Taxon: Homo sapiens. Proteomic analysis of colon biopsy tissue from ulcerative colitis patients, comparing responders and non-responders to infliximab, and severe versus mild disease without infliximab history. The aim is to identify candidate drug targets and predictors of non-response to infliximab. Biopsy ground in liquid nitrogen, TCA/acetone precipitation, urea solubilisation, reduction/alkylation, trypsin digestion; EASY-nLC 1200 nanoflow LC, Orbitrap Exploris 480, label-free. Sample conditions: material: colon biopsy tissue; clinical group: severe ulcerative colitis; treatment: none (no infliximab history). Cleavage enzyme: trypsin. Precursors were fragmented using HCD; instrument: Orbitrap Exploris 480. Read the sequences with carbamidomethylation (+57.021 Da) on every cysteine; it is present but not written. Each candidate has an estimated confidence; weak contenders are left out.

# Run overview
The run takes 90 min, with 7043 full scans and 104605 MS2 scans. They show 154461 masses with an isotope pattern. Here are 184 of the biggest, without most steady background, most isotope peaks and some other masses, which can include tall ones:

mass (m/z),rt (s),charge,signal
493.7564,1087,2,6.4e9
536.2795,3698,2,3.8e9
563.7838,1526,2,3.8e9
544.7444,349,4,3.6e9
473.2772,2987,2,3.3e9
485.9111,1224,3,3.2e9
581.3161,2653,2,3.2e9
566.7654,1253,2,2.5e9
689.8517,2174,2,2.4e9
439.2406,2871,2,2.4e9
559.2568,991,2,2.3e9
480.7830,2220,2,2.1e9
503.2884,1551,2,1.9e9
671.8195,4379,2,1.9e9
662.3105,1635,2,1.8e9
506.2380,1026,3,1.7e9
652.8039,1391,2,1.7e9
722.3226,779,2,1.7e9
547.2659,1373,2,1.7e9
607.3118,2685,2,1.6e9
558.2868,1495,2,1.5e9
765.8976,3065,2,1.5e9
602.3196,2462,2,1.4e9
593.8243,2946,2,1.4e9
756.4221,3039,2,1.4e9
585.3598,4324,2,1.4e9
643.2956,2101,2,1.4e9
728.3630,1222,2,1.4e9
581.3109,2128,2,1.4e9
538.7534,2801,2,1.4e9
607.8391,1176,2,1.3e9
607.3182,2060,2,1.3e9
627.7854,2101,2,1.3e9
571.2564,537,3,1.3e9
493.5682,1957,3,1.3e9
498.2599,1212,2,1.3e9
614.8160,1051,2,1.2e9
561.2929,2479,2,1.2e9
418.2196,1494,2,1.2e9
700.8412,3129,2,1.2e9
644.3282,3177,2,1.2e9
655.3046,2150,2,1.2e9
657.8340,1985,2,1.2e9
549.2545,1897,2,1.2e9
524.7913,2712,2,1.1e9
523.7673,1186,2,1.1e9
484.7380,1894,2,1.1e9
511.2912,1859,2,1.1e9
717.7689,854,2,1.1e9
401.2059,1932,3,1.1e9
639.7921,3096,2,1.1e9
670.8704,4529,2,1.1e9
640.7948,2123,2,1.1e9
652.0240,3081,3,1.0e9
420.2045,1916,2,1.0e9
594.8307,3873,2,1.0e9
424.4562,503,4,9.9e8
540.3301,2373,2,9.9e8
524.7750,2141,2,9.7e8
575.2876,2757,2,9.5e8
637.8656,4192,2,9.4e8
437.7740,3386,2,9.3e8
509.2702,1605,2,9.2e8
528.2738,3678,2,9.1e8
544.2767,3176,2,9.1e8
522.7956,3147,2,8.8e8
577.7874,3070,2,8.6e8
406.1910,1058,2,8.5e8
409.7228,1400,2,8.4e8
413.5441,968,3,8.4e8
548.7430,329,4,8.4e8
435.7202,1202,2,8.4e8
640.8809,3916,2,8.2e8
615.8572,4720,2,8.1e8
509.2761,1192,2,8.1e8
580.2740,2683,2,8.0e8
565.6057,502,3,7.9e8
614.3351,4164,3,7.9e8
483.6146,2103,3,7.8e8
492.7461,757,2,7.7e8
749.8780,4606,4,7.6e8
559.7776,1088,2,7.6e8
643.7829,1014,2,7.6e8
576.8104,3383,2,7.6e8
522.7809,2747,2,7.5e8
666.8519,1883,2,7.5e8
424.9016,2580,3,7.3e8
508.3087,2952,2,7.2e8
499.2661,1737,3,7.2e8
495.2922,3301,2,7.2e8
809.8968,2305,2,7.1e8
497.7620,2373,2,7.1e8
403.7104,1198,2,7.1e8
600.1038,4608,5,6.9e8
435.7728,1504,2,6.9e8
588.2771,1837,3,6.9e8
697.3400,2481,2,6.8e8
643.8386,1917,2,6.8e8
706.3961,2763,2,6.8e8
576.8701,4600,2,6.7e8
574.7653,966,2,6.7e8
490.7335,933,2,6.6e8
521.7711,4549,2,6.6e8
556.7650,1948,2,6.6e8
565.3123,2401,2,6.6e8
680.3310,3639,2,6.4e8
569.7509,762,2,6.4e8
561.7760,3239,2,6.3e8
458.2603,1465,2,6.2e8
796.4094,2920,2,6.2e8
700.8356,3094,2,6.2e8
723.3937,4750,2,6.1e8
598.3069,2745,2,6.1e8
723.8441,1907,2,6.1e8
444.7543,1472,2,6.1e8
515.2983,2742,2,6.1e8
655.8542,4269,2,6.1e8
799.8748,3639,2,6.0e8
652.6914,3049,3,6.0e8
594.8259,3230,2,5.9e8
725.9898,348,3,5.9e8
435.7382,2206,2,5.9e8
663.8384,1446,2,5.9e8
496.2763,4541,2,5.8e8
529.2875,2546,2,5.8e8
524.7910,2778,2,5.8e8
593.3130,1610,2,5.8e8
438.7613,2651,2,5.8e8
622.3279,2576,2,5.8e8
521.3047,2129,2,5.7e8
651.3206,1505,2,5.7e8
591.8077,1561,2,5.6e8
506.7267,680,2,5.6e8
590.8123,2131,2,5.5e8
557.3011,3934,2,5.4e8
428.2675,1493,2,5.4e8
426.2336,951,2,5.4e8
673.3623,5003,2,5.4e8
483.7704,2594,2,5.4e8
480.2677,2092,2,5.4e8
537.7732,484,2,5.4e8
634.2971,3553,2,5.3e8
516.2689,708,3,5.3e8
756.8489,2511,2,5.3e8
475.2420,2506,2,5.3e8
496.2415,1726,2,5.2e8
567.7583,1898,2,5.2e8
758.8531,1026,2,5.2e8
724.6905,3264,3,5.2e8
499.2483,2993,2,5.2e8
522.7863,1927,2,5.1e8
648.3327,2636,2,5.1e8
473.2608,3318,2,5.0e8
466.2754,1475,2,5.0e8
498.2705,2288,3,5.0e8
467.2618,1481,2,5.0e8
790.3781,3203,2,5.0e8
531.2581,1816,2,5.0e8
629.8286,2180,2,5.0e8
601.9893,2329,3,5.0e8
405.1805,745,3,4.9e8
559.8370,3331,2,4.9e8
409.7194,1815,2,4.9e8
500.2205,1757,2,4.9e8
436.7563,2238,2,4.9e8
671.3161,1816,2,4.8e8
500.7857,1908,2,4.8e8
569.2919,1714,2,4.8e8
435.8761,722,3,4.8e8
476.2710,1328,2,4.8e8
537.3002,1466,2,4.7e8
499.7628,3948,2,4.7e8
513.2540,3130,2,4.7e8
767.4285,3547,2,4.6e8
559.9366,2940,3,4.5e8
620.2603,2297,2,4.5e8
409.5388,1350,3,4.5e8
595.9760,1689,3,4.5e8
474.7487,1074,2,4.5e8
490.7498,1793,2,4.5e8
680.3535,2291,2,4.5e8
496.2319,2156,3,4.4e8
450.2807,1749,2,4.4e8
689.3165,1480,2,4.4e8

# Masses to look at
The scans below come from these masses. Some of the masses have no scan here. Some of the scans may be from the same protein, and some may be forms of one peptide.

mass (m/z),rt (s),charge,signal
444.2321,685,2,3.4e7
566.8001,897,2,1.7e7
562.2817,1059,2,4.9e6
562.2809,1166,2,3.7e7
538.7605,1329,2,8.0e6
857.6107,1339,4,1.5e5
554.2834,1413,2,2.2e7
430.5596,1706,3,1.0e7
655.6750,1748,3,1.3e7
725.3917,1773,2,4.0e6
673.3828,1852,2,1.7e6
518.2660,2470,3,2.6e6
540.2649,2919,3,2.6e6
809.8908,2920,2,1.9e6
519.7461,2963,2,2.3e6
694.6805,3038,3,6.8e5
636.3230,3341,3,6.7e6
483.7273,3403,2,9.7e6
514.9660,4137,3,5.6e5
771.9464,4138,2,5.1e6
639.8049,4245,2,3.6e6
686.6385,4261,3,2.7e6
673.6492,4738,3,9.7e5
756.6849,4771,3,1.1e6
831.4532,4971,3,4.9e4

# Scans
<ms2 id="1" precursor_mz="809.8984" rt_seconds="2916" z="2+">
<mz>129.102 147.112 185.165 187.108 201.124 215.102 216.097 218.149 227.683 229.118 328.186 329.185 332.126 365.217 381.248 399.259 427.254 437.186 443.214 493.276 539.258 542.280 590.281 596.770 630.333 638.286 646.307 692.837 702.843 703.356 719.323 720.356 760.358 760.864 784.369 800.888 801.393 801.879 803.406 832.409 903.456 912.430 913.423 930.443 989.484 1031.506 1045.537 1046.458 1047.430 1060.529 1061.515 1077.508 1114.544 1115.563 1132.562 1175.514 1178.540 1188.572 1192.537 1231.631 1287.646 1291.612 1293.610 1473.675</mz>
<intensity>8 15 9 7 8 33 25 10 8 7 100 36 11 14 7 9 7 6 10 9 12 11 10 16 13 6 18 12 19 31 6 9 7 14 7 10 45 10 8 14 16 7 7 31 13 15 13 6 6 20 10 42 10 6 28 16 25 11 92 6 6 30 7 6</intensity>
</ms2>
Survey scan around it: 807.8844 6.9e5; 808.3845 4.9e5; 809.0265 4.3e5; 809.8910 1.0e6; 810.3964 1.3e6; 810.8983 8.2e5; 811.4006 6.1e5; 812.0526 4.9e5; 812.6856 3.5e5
ID: VDLVDFEGNHQFAK - 99%
Peak labels:
147.112: y1+
218.149: y2+
365.217: y3+
493.276: y4+
630.333: y5+
801.393: y7+
930.443: y8+
1077.508: y9+
539.258: y9++
1192.537: y10+
596.770: y10++
1291.612: y11+
646.307: y11++
702.843: y12++
760.358: y13++
215.102: b2+
328.186: b3+
427.254: b4+
542.280: b5+
129.102: y1-H2O+
201.124: y2-NH3+
784.369: y7-NH3+
912.430: y8-H2O+
913.423: y8-NH3+
1175.514: y10-NH3+
187.108: a2+
399.259: a4+
800.888: precursor-H2O++
229.118: internal-DL
437.186: internal-GNHQ
443.214: internal-DLVD

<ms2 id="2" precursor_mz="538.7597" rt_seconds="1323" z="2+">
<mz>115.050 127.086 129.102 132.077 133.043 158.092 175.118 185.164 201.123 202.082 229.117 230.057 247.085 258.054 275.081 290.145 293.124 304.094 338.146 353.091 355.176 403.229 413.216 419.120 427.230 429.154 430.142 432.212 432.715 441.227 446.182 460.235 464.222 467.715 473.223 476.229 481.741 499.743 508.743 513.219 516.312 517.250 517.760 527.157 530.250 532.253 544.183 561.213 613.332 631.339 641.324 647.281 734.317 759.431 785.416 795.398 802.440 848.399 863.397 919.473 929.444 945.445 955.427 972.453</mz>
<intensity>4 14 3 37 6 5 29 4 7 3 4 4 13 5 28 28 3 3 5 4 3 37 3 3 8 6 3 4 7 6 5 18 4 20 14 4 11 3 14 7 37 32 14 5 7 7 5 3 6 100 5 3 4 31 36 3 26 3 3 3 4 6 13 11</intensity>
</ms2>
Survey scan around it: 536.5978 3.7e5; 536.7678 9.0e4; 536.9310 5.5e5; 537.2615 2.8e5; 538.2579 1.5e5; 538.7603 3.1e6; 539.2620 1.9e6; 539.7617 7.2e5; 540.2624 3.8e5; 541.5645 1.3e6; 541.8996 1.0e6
ID: NCK[Carbamyl]DLLDR - 90%
Peak labels:
175.118: y1+
290.145: y2+
403.229: y3+
516.312: y4+
631.339: y5+
802.440: y6+
481.741: y7++
275.081: b2+
446.182: b3+
561.213: b4+
158.092: y1-NH3+
613.332: y5-H2O+
785.416: y6-NH3+
945.445: y7-NH3+
473.223: y7-NH3++
258.054: b2-NH3+
429.154: b3-NH3+
544.183: b4-NH3+
247.085: a2+
530.250: precursor-NH3++
201.123: internal-DL-CO
229.117: internal-DL
133.043: imm. C(cam)

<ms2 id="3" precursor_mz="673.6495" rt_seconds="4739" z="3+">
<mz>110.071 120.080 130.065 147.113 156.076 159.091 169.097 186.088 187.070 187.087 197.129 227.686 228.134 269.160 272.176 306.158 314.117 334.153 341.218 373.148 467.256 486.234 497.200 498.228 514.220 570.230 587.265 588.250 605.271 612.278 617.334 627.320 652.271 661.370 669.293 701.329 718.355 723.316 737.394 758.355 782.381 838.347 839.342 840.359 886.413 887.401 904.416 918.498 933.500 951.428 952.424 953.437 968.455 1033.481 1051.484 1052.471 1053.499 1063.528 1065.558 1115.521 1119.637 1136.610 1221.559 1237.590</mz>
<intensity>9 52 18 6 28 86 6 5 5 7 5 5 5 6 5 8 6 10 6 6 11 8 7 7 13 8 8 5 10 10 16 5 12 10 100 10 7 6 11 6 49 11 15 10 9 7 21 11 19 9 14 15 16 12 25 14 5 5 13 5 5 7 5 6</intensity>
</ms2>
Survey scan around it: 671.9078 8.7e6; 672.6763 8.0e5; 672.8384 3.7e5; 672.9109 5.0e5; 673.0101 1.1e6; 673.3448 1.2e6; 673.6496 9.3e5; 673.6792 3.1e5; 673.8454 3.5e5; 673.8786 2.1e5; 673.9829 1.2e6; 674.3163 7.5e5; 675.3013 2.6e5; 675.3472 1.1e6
ID: QGFGSQLGEFWLGNDNIH - 99%
Peak labels:
156.076: y1+
269.160: y2+
498.228: y4+
612.278: y5+
669.293: y6+
782.381: y7+
968.455: y8+
1115.521: y9+
186.088: b2+
605.271: b6+
718.355: b7+
904.416: b9+
1051.484: b10+
652.271: y6-NH3+
951.428: y8-NH3+
373.148: b4-NH3+
587.265: b6-H2O+
588.250: b6-NH3+
701.329: b7-NH3+
758.355: b8-NH3+
886.413: b9-H2O+
887.401: b9-NH3+
1033.481: b10-H2O+
187.070: internal-GE
228.134: internal-NI
306.158: internal-FW-CO
334.153: internal-FW
110.071: imm. H
120.080: imm. F
159.091: imm. W

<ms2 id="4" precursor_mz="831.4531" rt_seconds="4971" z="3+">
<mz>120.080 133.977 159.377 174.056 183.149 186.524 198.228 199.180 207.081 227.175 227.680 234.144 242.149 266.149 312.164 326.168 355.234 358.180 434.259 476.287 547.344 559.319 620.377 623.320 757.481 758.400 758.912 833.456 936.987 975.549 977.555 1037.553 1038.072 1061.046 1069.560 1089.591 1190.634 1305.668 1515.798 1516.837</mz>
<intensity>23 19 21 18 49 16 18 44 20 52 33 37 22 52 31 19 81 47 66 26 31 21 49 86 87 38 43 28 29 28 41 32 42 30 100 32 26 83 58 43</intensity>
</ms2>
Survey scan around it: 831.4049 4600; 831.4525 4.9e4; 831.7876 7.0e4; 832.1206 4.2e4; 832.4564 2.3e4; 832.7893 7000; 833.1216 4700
ID: LLQPPAPIM[Oxidation]PLDTNW[Dioxidation]PLLTVSK - 45% / LLQPPAP[Oxidation]IMPLDTNW[Dioxidation]PLLTVSK - 45%
Same sequence; the site is what is uncertain.
Peak labels for the leading candidate:
234.144: y2+
434.259: y4+
547.344: y5+
757.481: y7+
975.549: y8+
1089.591: y9+
1190.634: y10+
1305.668: y11+
1515.798: y13+
758.400: y13++
936.987: y16++
1069.560: y19++
227.175: b2+
355.234: b3+
620.377: b6+
977.555: b9+
1061.046: y19-NH3++
199.180: a2+
242.149: internal-LQ
266.149: internal-PPA
326.168: internal-PLD
358.180: internal-PIM[Oxidation]
476.287: internal-PPAPI
623.320: internal-PPAPIM[Oxidation]

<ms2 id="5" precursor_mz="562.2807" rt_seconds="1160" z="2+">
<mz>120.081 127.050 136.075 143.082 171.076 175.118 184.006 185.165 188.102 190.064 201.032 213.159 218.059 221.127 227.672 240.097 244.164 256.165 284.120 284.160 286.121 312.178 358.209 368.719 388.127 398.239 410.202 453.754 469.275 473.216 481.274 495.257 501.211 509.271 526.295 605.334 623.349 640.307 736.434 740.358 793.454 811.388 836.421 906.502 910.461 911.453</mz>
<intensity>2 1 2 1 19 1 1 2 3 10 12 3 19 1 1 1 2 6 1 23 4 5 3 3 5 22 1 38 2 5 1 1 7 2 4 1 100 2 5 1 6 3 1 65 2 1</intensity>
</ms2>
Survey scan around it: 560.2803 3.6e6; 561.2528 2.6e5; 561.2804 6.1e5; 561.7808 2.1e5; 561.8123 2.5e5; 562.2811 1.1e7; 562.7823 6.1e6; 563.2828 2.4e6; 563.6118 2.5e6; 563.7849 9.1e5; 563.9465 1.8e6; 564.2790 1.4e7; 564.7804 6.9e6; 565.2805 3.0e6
ID: GCP[Oxidation]GLPGAPGPK - 90%
Peak labels:
244.164: y2+
398.239: y4+
469.275: y5+
526.295: y6+
623.349: y7+
312.178: y7++
736.434: y8+
368.719: y8++
793.454: y9+
906.502: y10+
453.754: y10++
218.059: b2+
388.127: b4+
501.211: b5+
284.160: y3-NH3+
509.271: y6-NH3+
190.064: a2+
473.216: a5+
143.082: internal-P[Oxidation]G-CO
171.076: internal-P[Oxidation]G

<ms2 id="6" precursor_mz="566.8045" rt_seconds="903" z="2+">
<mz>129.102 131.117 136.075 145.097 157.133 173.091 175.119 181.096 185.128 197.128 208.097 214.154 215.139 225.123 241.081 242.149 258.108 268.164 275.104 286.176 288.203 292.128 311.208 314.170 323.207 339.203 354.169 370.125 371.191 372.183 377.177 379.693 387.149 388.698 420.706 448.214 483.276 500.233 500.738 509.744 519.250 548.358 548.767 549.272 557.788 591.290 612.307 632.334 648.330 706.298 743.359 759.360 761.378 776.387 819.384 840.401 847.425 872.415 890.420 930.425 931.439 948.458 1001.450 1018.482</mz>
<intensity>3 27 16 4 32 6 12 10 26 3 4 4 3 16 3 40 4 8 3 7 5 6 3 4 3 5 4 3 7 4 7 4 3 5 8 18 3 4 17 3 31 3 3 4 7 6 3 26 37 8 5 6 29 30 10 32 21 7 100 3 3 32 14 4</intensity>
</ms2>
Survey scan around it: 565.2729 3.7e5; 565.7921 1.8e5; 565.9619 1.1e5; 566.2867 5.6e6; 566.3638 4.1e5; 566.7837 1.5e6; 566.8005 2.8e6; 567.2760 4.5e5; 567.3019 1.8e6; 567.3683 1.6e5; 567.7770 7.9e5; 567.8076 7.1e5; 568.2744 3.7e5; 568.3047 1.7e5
ID: ALTAQGSSELR - 90%
Peak labels:
175.119: y1+
288.203: y2+
648.330: y6+
776.387: y7+
388.698: y7++
847.425: y8+
185.128: b2+
286.176: b3+
759.360: y7-NH3+
379.693: y7-H2O++
931.439: y9-NH3+
268.164: b3-H2O+
339.203: b4-H2O+
157.133: a2+

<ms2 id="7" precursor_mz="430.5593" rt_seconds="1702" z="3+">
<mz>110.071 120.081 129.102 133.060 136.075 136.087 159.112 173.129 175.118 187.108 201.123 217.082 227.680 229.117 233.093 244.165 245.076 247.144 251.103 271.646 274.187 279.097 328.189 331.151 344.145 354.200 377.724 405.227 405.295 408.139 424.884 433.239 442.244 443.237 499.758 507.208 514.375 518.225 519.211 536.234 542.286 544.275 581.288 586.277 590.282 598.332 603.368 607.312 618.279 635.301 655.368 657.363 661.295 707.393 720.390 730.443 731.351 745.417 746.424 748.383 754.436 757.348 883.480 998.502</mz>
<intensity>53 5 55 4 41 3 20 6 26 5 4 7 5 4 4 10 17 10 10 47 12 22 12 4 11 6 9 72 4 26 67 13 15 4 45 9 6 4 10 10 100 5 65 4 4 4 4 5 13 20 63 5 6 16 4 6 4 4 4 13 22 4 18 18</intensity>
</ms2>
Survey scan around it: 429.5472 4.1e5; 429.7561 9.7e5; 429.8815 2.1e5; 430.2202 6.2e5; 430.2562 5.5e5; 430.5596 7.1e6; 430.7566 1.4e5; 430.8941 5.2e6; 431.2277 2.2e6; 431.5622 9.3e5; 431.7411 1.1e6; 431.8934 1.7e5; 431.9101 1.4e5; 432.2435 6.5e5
ID: KYDEVLHMVR - 99%
Peak labels:
175.118: y1+
274.187: y2+
405.227: y3+
542.286: y4+
271.646: y4++
655.368: y5+
328.189: y5++
754.436: y6+
377.724: y6++
883.480: y7+
442.244: y7++
998.502: y8+
499.758: y8++
581.288: y9++
536.234: b4+
635.301: b5+
748.383: b6+
433.239: y7-H2O++
518.225: b4-H2O+
519.211: b4-NH3+
618.279: b5-NH3+
720.390: a6+
424.884: precursor-NH3+++
201.123: internal-EV-CO
217.082: internal-DE-CO
229.117: internal-EV
245.076: internal-DE
251.103: internal-YD-CO
279.097: internal-YD
344.145: internal-DEV
408.139: internal-YDE
507.208: internal-YDEV
110.071: imm. H
136.075: imm. Y

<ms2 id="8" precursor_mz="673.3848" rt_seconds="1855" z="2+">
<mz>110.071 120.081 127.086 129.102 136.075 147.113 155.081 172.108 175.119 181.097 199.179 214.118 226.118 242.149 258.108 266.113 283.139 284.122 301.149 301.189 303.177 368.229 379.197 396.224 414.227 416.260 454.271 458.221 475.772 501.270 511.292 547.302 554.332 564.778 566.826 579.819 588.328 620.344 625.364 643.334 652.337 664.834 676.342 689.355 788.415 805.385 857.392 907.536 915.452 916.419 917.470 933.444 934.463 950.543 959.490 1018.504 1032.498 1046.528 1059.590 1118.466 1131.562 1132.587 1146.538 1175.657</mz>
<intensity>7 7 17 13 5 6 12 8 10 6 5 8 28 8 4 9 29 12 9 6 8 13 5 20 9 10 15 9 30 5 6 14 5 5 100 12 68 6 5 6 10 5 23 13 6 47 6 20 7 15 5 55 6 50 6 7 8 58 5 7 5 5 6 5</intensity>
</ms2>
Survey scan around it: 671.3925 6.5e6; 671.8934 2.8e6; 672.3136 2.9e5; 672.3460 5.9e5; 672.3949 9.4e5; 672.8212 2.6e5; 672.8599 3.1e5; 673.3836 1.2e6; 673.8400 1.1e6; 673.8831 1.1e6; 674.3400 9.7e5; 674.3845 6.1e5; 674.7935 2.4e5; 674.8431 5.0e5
ID: GLPGAPGK[Carbamyl]AGPVGPK - 90%
Peak labels:
147.113: y1+
301.189: y3+
554.332: y6+
625.364: y7+
950.543: y10+
475.772: y10++
511.292: y11++
1175.657: y13+
588.328: y13++
396.224: b5+
129.102: y1-H2O+
579.819: y13-NH3++
368.229: a5+
226.118: internal-PGA
283.139: internal-GAPG

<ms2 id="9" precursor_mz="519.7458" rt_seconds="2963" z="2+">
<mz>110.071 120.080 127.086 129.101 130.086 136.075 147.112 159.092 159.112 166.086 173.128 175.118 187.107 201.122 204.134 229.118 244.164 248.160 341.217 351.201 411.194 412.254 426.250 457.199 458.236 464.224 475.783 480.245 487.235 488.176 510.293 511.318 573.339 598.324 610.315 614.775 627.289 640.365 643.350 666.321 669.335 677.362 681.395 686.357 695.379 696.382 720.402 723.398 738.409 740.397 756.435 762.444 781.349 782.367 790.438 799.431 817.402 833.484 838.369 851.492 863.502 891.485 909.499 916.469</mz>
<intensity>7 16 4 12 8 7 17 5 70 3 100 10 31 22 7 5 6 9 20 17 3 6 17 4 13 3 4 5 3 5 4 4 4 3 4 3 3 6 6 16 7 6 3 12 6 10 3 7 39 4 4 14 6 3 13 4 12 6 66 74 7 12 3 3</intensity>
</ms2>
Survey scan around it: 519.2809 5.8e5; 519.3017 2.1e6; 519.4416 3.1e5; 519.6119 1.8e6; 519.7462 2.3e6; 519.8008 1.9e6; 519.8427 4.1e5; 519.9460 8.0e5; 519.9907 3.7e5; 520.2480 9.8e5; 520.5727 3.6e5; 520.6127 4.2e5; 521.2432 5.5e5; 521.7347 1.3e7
ID: SLGDWEFGK - 99%
Peak labels:
147.112: y1+
204.134: y2+
351.201: y3+
480.245: y4+
666.321: y5+
781.349: y6+
838.369: y7+
201.122: b2+
129.101: y1-H2O+
130.086: y1-NH3+
187.107: y2-NH3+
173.128: a2+
488.176: internal-GDWE
120.080: imm. F
159.092: imm. W

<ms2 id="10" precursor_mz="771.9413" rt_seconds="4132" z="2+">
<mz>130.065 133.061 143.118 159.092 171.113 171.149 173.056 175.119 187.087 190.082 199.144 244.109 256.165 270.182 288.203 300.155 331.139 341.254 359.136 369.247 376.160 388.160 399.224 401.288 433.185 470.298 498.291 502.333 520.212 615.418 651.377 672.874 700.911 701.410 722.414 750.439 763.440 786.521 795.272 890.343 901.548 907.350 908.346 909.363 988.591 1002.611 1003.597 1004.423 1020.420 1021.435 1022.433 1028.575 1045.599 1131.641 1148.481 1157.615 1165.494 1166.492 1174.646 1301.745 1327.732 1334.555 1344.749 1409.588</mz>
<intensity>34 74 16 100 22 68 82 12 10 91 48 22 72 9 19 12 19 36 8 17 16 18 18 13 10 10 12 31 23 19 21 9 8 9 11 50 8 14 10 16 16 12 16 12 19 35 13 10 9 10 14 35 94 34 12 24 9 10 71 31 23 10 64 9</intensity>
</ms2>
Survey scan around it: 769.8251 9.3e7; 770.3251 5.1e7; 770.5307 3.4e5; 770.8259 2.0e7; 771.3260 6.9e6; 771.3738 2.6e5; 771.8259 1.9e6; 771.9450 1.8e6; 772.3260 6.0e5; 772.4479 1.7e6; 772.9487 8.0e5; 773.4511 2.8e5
ID: VVGLEGSDK[Carbamyl]LTILR - 90%
Peak labels:
175.119: y1+
288.203: y2+
401.288: y3+
502.333: y4+
615.418: y5+
786.521: y6+
901.548: y7+
988.591: y8+
1045.599: y9+
1174.646: y10+
1344.749: y12+
672.874: y12++
722.414: y13++
199.144: b2+
256.165: b3+
369.247: b4+
498.291: b5+
1028.575: y9-NH3+
1157.615: y10-NH3+
1327.732: y12-NH3+
171.149: a2+
341.254: a4+
470.298: a5+
763.440: precursor-NH3++
143.118: internal-GL-CO
171.113: internal-GL
270.182: internal-VGL
300.155: internal-GLE
399.224: internal-VGLE

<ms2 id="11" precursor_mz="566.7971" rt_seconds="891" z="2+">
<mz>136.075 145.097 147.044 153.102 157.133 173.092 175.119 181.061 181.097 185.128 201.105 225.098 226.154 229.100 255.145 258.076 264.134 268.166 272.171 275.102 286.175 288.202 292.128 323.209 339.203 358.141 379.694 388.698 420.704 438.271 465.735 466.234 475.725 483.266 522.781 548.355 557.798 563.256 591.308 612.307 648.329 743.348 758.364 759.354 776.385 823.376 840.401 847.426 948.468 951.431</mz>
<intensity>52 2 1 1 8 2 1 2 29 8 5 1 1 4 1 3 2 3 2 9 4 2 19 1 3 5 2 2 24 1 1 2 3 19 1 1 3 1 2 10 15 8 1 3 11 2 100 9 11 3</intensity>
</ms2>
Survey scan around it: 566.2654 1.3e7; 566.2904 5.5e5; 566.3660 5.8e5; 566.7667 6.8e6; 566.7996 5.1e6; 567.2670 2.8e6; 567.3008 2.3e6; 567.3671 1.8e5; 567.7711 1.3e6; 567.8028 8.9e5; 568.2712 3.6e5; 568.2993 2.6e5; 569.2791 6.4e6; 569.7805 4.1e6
Same precursor as scan 6 and at about the same time. Recurring here: that scan's b2+, b3+, y1+, y2+, y6+, y7+, y7++ and y8+.
ID: ALTAQGSSELR - 99%
Peak labels:
175.119: y1+
288.202: y2+
591.308: y5+
648.329: y6+
776.385: y7+
388.698: y7++
847.426: y8+
948.468: y9+
185.128: b2+
286.175: b3+
759.354: y7-NH3+
379.694: y7-H2O++
465.735: y9-H2O++
268.166: b3-H2O+
339.203: b4-H2O+
157.133: a2+
557.798: precursor-H2O++

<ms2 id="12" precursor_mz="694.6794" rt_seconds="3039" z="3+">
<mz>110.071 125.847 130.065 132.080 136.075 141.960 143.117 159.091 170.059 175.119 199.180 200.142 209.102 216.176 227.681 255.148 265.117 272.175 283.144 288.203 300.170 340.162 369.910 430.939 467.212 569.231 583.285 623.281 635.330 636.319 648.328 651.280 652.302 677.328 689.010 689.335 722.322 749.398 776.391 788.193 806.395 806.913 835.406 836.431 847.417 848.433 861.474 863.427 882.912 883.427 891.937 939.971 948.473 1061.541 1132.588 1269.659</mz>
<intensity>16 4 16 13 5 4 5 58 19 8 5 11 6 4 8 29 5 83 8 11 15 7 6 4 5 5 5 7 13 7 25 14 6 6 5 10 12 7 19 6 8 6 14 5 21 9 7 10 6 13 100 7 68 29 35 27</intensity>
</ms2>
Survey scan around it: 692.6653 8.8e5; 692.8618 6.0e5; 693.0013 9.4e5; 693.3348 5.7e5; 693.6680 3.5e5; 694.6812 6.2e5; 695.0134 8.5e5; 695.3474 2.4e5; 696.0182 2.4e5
Relative to scan 6, the neutral mass is about 949.42 Da heavier. Shared peaks include that scan's y1+, y2+, y6+, y7+ and y8+. Shifted by that mass, divided by the ion's charge: that scan's y7++ to 863.427 (y16++ here).
ID: WLGNDNIHALTAQGSSELR - 99%
Peak labels:
175.119: y1+
288.203: y2+
648.328: y6+
776.391: y7+
847.417: y8+
948.473: y9+
1061.541: y10+
1132.588: y11+
1269.659: y12+
635.330: y12++
806.395: y15++
863.427: y16++
891.937: y17++
300.170: b2+
883.427: y17-NH3++
939.971: y18-NH3++
569.231: b5-NH3+
467.212: b8-NH3++
272.175: a2+
689.010: precursor-NH3+++
209.102: internal-HA
110.071: imm. H
159.091: imm. W

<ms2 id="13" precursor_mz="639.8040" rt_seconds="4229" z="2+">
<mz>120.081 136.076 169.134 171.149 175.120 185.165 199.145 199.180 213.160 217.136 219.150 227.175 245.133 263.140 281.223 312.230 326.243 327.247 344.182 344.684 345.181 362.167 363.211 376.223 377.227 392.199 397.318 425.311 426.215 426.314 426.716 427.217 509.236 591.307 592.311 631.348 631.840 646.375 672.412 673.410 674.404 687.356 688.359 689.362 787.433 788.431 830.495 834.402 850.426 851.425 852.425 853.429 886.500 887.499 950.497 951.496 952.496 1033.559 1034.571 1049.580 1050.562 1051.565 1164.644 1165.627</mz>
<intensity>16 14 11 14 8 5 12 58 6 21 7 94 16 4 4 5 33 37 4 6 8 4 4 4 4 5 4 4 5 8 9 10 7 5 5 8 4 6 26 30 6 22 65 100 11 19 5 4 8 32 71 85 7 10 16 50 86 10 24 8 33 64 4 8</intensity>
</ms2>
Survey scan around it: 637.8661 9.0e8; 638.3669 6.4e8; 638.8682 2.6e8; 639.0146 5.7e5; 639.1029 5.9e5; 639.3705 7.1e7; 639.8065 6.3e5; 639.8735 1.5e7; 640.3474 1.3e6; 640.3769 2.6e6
ID: none found

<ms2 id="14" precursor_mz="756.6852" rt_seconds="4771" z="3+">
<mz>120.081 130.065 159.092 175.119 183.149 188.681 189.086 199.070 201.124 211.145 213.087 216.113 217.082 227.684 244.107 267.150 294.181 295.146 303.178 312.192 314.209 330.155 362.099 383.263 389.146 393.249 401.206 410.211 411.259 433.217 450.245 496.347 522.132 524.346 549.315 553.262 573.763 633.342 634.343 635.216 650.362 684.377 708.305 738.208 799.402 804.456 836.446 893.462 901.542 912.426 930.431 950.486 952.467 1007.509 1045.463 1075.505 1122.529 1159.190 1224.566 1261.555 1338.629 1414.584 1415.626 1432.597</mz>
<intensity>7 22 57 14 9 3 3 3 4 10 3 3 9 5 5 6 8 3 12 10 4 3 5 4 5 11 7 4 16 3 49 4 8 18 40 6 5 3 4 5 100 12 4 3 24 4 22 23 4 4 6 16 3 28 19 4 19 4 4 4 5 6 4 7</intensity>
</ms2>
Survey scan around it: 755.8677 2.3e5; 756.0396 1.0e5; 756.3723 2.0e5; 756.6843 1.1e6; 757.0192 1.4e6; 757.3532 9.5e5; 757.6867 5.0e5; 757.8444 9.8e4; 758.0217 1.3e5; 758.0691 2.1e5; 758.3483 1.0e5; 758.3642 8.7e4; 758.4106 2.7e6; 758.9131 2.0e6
ID: PLTVLCDMDTDGGGWTVFQR - 99%
Peak labels:
175.119: y1+
303.178: y2+
450.245: y3+
549.315: y4+
650.362: y5+
836.446: y6+
893.462: y7+
950.486: y8+
1007.509: y9+
1122.529: y10+
211.145: b2+
312.192: b3+
411.259: b4+
524.346: b5+
684.377: b6+
799.402: b7+
930.431: b8+
1045.463: b9+
1261.555: b11+
1432.597: b14+
433.217: y3-NH3+
633.342: y5-NH3+
410.211: y6-NH3++
553.262: y10-NH3++
294.181: b3-H2O+
393.249: b4-H2O+
912.426: b8-H2O+
1414.584: b14-H2O+
183.149: a2+
383.263: a4+
496.347: a5+
189.086: internal-DT-CO
199.070: internal-DT-H2O
201.124: internal-TV
216.113: internal-GW-CO
217.082: internal-DT
244.107: internal-GW
314.209: internal-LTV
362.099: internal-DMD
522.132: internal-CDMD
120.081: imm. F
159.092: imm. W

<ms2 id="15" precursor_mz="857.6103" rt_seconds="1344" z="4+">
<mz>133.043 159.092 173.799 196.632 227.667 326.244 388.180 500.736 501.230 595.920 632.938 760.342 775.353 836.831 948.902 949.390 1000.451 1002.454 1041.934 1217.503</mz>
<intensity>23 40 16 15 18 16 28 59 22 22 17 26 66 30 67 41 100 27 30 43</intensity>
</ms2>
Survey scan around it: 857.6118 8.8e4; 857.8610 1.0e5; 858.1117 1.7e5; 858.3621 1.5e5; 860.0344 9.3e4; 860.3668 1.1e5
ID: HSPHGCCPDGHTASLGPQWQGCPGAPCQQSR - 60% / other - 40%
Peak labels:
775.353: y6+
388.180: y6++
1000.451: y9+
500.736: y9++
1217.503: y11+
948.902: b18++
632.938: b18+++
1041.934: b19++
133.043: imm. C(cam)
159.092: imm. W

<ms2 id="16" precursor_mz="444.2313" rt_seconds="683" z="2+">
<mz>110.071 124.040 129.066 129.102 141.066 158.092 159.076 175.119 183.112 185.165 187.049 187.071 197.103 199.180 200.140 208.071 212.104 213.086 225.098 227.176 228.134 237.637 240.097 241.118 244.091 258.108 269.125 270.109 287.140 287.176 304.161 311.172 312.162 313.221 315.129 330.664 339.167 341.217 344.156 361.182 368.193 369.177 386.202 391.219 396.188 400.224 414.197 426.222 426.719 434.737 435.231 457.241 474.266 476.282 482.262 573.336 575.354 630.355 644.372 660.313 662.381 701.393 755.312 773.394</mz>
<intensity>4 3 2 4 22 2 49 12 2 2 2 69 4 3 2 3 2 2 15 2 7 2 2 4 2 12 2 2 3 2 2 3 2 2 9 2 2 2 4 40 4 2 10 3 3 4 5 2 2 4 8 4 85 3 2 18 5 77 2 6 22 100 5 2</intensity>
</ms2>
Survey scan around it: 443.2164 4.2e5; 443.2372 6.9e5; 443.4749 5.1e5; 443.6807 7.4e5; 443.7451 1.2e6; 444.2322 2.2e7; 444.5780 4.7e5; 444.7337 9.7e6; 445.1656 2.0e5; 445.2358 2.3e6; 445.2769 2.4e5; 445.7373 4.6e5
ID: GEAGVIGER - 99%
Peak labels:
175.119: y1+
304.161: y2+
361.182: y3+
474.266: y4+
237.637: y4++
573.336: y5+
630.355: y6+
701.393: y7+
187.071: b2+
258.108: b3+
315.129: b4+
414.197: b5+
158.092: y1-NH3+
344.156: y3-NH3+
457.241: y4-NH3+
240.097: b3-H2O+
396.188: b5-H2O+
159.076: a2+
386.202: a5+
435.231: precursor-H2O++
129.066: internal-AG
228.134: internal-AGV
341.217: internal-AGVI

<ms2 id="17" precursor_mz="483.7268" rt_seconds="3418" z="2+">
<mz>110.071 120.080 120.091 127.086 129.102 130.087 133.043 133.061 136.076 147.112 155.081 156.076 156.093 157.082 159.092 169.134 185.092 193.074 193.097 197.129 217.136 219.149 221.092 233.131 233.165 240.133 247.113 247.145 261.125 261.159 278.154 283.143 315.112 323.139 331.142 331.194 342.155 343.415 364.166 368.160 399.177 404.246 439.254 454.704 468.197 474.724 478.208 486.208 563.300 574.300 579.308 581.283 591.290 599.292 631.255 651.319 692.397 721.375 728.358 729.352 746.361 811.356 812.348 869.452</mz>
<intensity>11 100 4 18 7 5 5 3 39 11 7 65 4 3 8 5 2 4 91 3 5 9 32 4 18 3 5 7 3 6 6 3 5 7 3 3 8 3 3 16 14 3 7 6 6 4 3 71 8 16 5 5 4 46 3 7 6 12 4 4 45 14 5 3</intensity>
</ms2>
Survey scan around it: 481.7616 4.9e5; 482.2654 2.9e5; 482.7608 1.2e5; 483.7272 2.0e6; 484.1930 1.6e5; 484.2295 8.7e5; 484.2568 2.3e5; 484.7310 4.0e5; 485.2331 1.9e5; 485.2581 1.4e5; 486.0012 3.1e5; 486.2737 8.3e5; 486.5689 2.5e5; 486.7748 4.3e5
ID: GYFLSGWH - 99%
Peak labels:
156.076: y1+
342.155: y2+
399.177: y3+
486.208: y4+
599.292: y5+
746.361: y6+
221.092: b2+
368.160: b3+
468.197: y4-H2O+
581.283: y5-H2O+
193.097: a2+
474.724: precursor-H2O++
233.165: internal-FL-CO
261.159: internal-FL
331.142: internal-SGW
110.071: imm. H
120.080: imm. F
136.076: imm. Y
159.092: imm. W
157.082: y1+ 13C

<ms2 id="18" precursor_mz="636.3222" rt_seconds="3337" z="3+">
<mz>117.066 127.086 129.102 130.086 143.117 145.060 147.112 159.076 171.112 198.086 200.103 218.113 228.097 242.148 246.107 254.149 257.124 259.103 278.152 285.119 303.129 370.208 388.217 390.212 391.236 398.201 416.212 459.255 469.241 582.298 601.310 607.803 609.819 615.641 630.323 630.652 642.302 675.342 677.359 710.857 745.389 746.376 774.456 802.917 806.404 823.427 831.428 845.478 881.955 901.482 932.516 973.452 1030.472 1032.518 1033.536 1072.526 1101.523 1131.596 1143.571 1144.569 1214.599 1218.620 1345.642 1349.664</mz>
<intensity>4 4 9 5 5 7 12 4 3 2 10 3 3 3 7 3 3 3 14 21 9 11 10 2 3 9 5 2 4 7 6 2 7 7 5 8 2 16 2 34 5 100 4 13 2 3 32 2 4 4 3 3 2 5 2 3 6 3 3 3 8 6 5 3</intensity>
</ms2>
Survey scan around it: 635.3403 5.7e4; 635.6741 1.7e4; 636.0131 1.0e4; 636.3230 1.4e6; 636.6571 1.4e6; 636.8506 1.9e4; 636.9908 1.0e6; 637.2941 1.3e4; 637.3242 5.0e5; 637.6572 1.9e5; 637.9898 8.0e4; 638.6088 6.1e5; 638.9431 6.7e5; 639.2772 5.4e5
ID: SGTGIAAMSVMRPEQIMK - 99%
Peak labels:
147.112: y1+
278.152: y2+
391.236: y3+
745.389: y6+
901.482: y7+
1131.596: y9+
1218.620: y10+
609.819: y10++
1349.664: y11+
675.342: y11++
710.857: y12++
746.376: y13++
802.917: y14++
831.428: y15++
881.955: y16++
145.060: b2+
246.107: b3+
303.129: b4+
416.212: b5+
129.102: y1-H2O+
130.086: y1-NH3+
601.310: y10-NH3++
228.097: b3-H2O+
285.119: b4-H2O+
398.201: b5-H2O+
469.241: b6-H2O+
806.404: b16-H2O++
117.066: a2+
218.113: a3+
388.217: a5+
143.117: internal-GI-CO
159.076: internal-GT
171.112: internal-GI
242.148: internal-QI

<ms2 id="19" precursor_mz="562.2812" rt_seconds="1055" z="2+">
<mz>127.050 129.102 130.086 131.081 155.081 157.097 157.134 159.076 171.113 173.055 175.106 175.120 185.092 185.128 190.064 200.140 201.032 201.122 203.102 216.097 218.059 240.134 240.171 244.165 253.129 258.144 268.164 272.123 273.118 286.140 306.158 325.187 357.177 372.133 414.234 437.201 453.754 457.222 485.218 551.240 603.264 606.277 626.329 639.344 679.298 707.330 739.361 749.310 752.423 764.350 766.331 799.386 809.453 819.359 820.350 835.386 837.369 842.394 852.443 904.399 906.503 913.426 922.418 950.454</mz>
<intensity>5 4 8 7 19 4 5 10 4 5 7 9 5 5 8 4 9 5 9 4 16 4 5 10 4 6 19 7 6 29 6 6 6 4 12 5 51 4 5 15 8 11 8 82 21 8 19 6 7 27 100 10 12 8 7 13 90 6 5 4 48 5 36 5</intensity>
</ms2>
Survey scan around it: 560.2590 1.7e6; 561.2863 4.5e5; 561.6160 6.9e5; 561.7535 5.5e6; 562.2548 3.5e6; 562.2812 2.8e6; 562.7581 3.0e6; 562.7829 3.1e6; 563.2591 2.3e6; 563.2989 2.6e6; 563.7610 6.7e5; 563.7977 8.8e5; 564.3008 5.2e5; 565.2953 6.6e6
Same precursor as scan 5, but 2 min earlier. A modification may sit on another residue here, which would move the fragments between the two sites. Recurring here: scan 5's b2+, y2+, y10+ and y10++.
ID: GCPGLPGAP[Oxidation]GPK - 70% / other - 30%
Peak labels:
244.165: y2+
414.234: y4+
639.344: y7+
752.423: y8+
809.453: y9+
906.503: y10+
453.754: y10++
218.059: b2+
372.133: b4+
485.218: b5+
129.102: y1-H2O+
130.086: y1-NH3+
190.064: a2+
457.222: a5+
268.164: internal-PGL
325.187: internal-GLPG

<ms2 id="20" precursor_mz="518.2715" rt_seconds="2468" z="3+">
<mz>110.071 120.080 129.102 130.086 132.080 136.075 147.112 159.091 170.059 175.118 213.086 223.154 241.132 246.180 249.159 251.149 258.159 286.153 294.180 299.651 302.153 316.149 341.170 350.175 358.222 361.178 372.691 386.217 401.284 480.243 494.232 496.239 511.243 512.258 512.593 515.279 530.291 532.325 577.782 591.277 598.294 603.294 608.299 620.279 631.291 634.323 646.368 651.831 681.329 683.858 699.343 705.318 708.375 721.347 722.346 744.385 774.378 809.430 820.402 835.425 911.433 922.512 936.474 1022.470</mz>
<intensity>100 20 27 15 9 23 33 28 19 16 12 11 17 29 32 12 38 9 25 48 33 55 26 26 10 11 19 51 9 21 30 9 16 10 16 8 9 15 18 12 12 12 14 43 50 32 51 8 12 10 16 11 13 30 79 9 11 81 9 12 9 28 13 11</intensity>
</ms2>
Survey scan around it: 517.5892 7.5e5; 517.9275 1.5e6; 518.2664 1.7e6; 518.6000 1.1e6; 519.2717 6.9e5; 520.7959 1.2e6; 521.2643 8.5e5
ID: WIVTAAHCVET[Dehydrated]GVK - 45% / WIVTAAHCVE[Dehydrated]TGVK - 25% / other - 30%
Same sequence; the site is what is uncertain.
Peak labels for the leading candidate:
147.112: y1+
246.180: y2+
515.279: y5+
774.378: y7+
911.433: y8+
577.782: y11++
683.858: y13++
129.102: y1-H2O+
130.086: y1-NH3+
512.258: precursor-H2O+++
512.593: precursor-NH3+++
110.071: imm. H
159.091: imm. W

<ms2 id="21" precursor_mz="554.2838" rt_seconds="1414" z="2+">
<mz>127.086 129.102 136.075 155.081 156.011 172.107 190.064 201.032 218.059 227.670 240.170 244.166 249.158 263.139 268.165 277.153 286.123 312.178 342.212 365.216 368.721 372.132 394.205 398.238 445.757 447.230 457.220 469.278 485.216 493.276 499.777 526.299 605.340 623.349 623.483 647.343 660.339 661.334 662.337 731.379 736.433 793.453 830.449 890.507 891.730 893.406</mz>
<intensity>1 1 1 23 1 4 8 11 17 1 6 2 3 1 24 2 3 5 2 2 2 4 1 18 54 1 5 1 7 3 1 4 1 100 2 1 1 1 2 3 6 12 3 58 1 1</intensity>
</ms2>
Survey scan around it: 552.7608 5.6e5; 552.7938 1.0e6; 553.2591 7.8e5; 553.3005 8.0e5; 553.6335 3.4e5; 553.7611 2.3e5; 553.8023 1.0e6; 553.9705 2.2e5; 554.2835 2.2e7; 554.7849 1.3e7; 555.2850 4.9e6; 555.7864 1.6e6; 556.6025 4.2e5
Compared with scan 5, the neutral mass is about 15.99 Da lighter. Shared peaks include scan 5's y4+, y5+, y6+, y7+, y7++, y8+, y8++ and y9+. Moved by the same mass, divided by the ion's charge: scan 5's b4+ to 372.132, b5+ to 485.216, y10+ to 890.507, y10++ to 445.757.
ID: GCPGLPGAPGPK - 99%
Peak labels:
244.166: y2+
398.238: y4+
469.278: y5+
526.299: y6+
623.349: y7+
312.178: y7++
736.433: y8+
368.721: y8++
793.453: y9+
890.507: y10+
445.757: y10++
218.059: b2+
372.132: b4+
485.216: b5+
129.102: y1-H2O+
190.064: a2+
457.220: a5+
127.086: internal-PG-CO
155.081: internal-PG
268.165: internal-PGL
365.216: internal-PGLP
493.276: internal-PGLPGA

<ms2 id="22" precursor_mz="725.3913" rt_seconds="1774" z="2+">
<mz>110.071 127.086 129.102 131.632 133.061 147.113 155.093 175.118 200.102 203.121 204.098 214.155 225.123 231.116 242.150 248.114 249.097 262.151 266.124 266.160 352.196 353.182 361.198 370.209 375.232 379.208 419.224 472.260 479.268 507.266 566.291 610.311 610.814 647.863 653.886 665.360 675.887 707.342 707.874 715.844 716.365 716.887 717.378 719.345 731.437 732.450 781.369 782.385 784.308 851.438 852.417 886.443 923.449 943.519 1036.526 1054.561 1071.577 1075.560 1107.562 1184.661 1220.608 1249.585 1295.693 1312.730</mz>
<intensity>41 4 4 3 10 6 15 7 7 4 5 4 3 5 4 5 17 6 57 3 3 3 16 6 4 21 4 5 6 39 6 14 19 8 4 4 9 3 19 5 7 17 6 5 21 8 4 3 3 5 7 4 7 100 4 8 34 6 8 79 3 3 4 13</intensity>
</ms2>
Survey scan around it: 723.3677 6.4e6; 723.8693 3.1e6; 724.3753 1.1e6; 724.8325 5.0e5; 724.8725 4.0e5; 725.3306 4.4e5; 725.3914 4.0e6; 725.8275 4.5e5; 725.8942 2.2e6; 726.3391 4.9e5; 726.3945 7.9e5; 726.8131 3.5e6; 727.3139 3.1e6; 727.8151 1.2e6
ID: HQLQPDGSLVISR - 99%
Peak labels:
175.118: y1+
262.151: y2+
375.232: y3+
731.437: y7+
943.519: y9+
472.260: y9++
1071.577: y10+
1184.661: y11+
1312.730: y12+
266.124: b2+
379.208: b3+
507.266: b4+
719.345: b6+
1075.560: b10+
1295.693: y12-NH3+
647.863: y12-H2O++
248.114: b2-H2O+
249.097: b2-NH3+
361.198: b3-H2O+
479.268: a4+
214.155: internal-QL-CO
242.150: internal-QL
370.209: internal-QLQ
110.071: imm. H

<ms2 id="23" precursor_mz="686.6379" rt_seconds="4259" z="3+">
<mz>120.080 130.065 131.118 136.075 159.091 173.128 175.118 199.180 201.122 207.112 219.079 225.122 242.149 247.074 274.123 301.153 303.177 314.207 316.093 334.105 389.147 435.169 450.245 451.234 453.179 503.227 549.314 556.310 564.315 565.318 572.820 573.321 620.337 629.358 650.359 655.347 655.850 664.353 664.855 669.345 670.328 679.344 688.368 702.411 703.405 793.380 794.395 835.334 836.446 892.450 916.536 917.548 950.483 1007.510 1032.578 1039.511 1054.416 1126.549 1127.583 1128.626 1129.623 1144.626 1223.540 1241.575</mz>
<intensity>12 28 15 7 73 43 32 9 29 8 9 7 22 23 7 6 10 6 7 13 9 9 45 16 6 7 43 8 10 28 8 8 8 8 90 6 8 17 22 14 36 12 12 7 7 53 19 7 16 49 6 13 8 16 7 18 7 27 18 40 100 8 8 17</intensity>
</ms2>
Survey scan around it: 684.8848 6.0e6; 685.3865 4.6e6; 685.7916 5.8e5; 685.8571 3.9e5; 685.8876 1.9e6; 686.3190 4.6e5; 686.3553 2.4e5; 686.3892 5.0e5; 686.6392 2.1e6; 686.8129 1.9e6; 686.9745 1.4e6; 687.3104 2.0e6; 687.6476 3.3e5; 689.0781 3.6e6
Compared with scan 14, this peptide measures about 210.14 Da lighter. The peaks in common include that scan's y1+, y2+, y3+, y4+, y5+, y6+, y8+ and y9+. Shifted by that mass: scan 14's b4+ to 201.122 (b2+ here), b5+ to 314.207 (b3+ here), b9+ to 835.334 (b7+ here).
ID: TVLCDMDTDGGGWTVFQR - 99%
Peak labels:
175.118: y1+
303.177: y2+
450.245: y3+
549.314: y4+
650.359: y5+
836.446: y6+
950.483: y8+
1007.510: y9+
201.122: b2+
314.207: b3+
835.334: b7+
173.128: a2+
389.147: internal-LCD
120.080: imm. F
159.091: imm. W

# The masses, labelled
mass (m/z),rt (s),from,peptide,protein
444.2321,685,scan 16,GEAGVIGER,FCN1
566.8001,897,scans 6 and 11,ALTAQGSSELR,FCN1
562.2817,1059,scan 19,GCPGLPGAP[Oxidation]GPK (uncertain),"FCN1 (or a close relative), if the peptide is right"
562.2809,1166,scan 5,GCP[Oxidation]GLPGAPGPK,FCN1 (or a close relative)
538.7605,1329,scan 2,NCK[Carbamyl]DLLDR,FCN1
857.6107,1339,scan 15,HSPHGCCPDGHTASLGPQWQGCPGAPCQQSR (uncertain),"PAPLN, if the peptide is right"
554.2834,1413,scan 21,GCPGLPGAPGPK,FCN1 (or a close relative)
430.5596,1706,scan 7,KYDEVLHMVR,COPA
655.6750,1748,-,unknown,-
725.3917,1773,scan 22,HQLQPDGSLVISR,PAPLN
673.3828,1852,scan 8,GLPGAPGK[Carbamyl]AGPVGPK,FCN1
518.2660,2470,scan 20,WIVTAAHCVET[Dehydrated]GVK (only a guess),"F9, if the peptide is right"
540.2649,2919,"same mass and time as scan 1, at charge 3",VDLVDFEGNHQFAK,FCN1
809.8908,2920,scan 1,VDLVDFEGNHQFAK,FCN1
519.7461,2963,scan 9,SLGDWEFGK,TNKS1BP1
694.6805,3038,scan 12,WLGNDNIHALTAQGSSELR,FCN1
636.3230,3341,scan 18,SGTGIAAMSVMRPEQIMK,ATP6V0C
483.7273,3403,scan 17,GYFLSGWH,FCN1
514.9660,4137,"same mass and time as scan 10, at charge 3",VVGLEGSDK[Carbamyl]LTILR,FCN1
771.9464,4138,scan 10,VVGLEGSDK[Carbamyl]LTILR,FCN1
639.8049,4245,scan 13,unknown,-
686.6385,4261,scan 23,TVLCDMDTDGGGWTVFQR,FCN1 (or a close relative)
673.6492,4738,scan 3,QGFGSQLGEFWLGNDNIH,FCN1
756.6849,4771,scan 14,PLTVLCDMDTDGGGWTVFQR,FCN1 (or a close relative)
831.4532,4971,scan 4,LLQPPAPIM[Oxidation]PLDTNW[Dioxidation]PLLTVSK (site uncertain),COPA

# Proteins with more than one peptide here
- Scans 1, 2, 3, 5, 6, 8, 10, 11, 12, 14, 16, 17, 21 and 23: 12 peptides of Ficolin-1 (FCN1, O00602). These scans cover residues 38-72, 76-90, 117-132, 141-160 and 177-219 of its 326 residues. 3 of the peptides could also come from a close relative. Scan 19 may belong here too.
- Scans 4 and 7: 2 peptides of Coatomer subunit alpha (COPA, P53621). These scans cover residues 607-616 and 794-815 of its 1224 residues.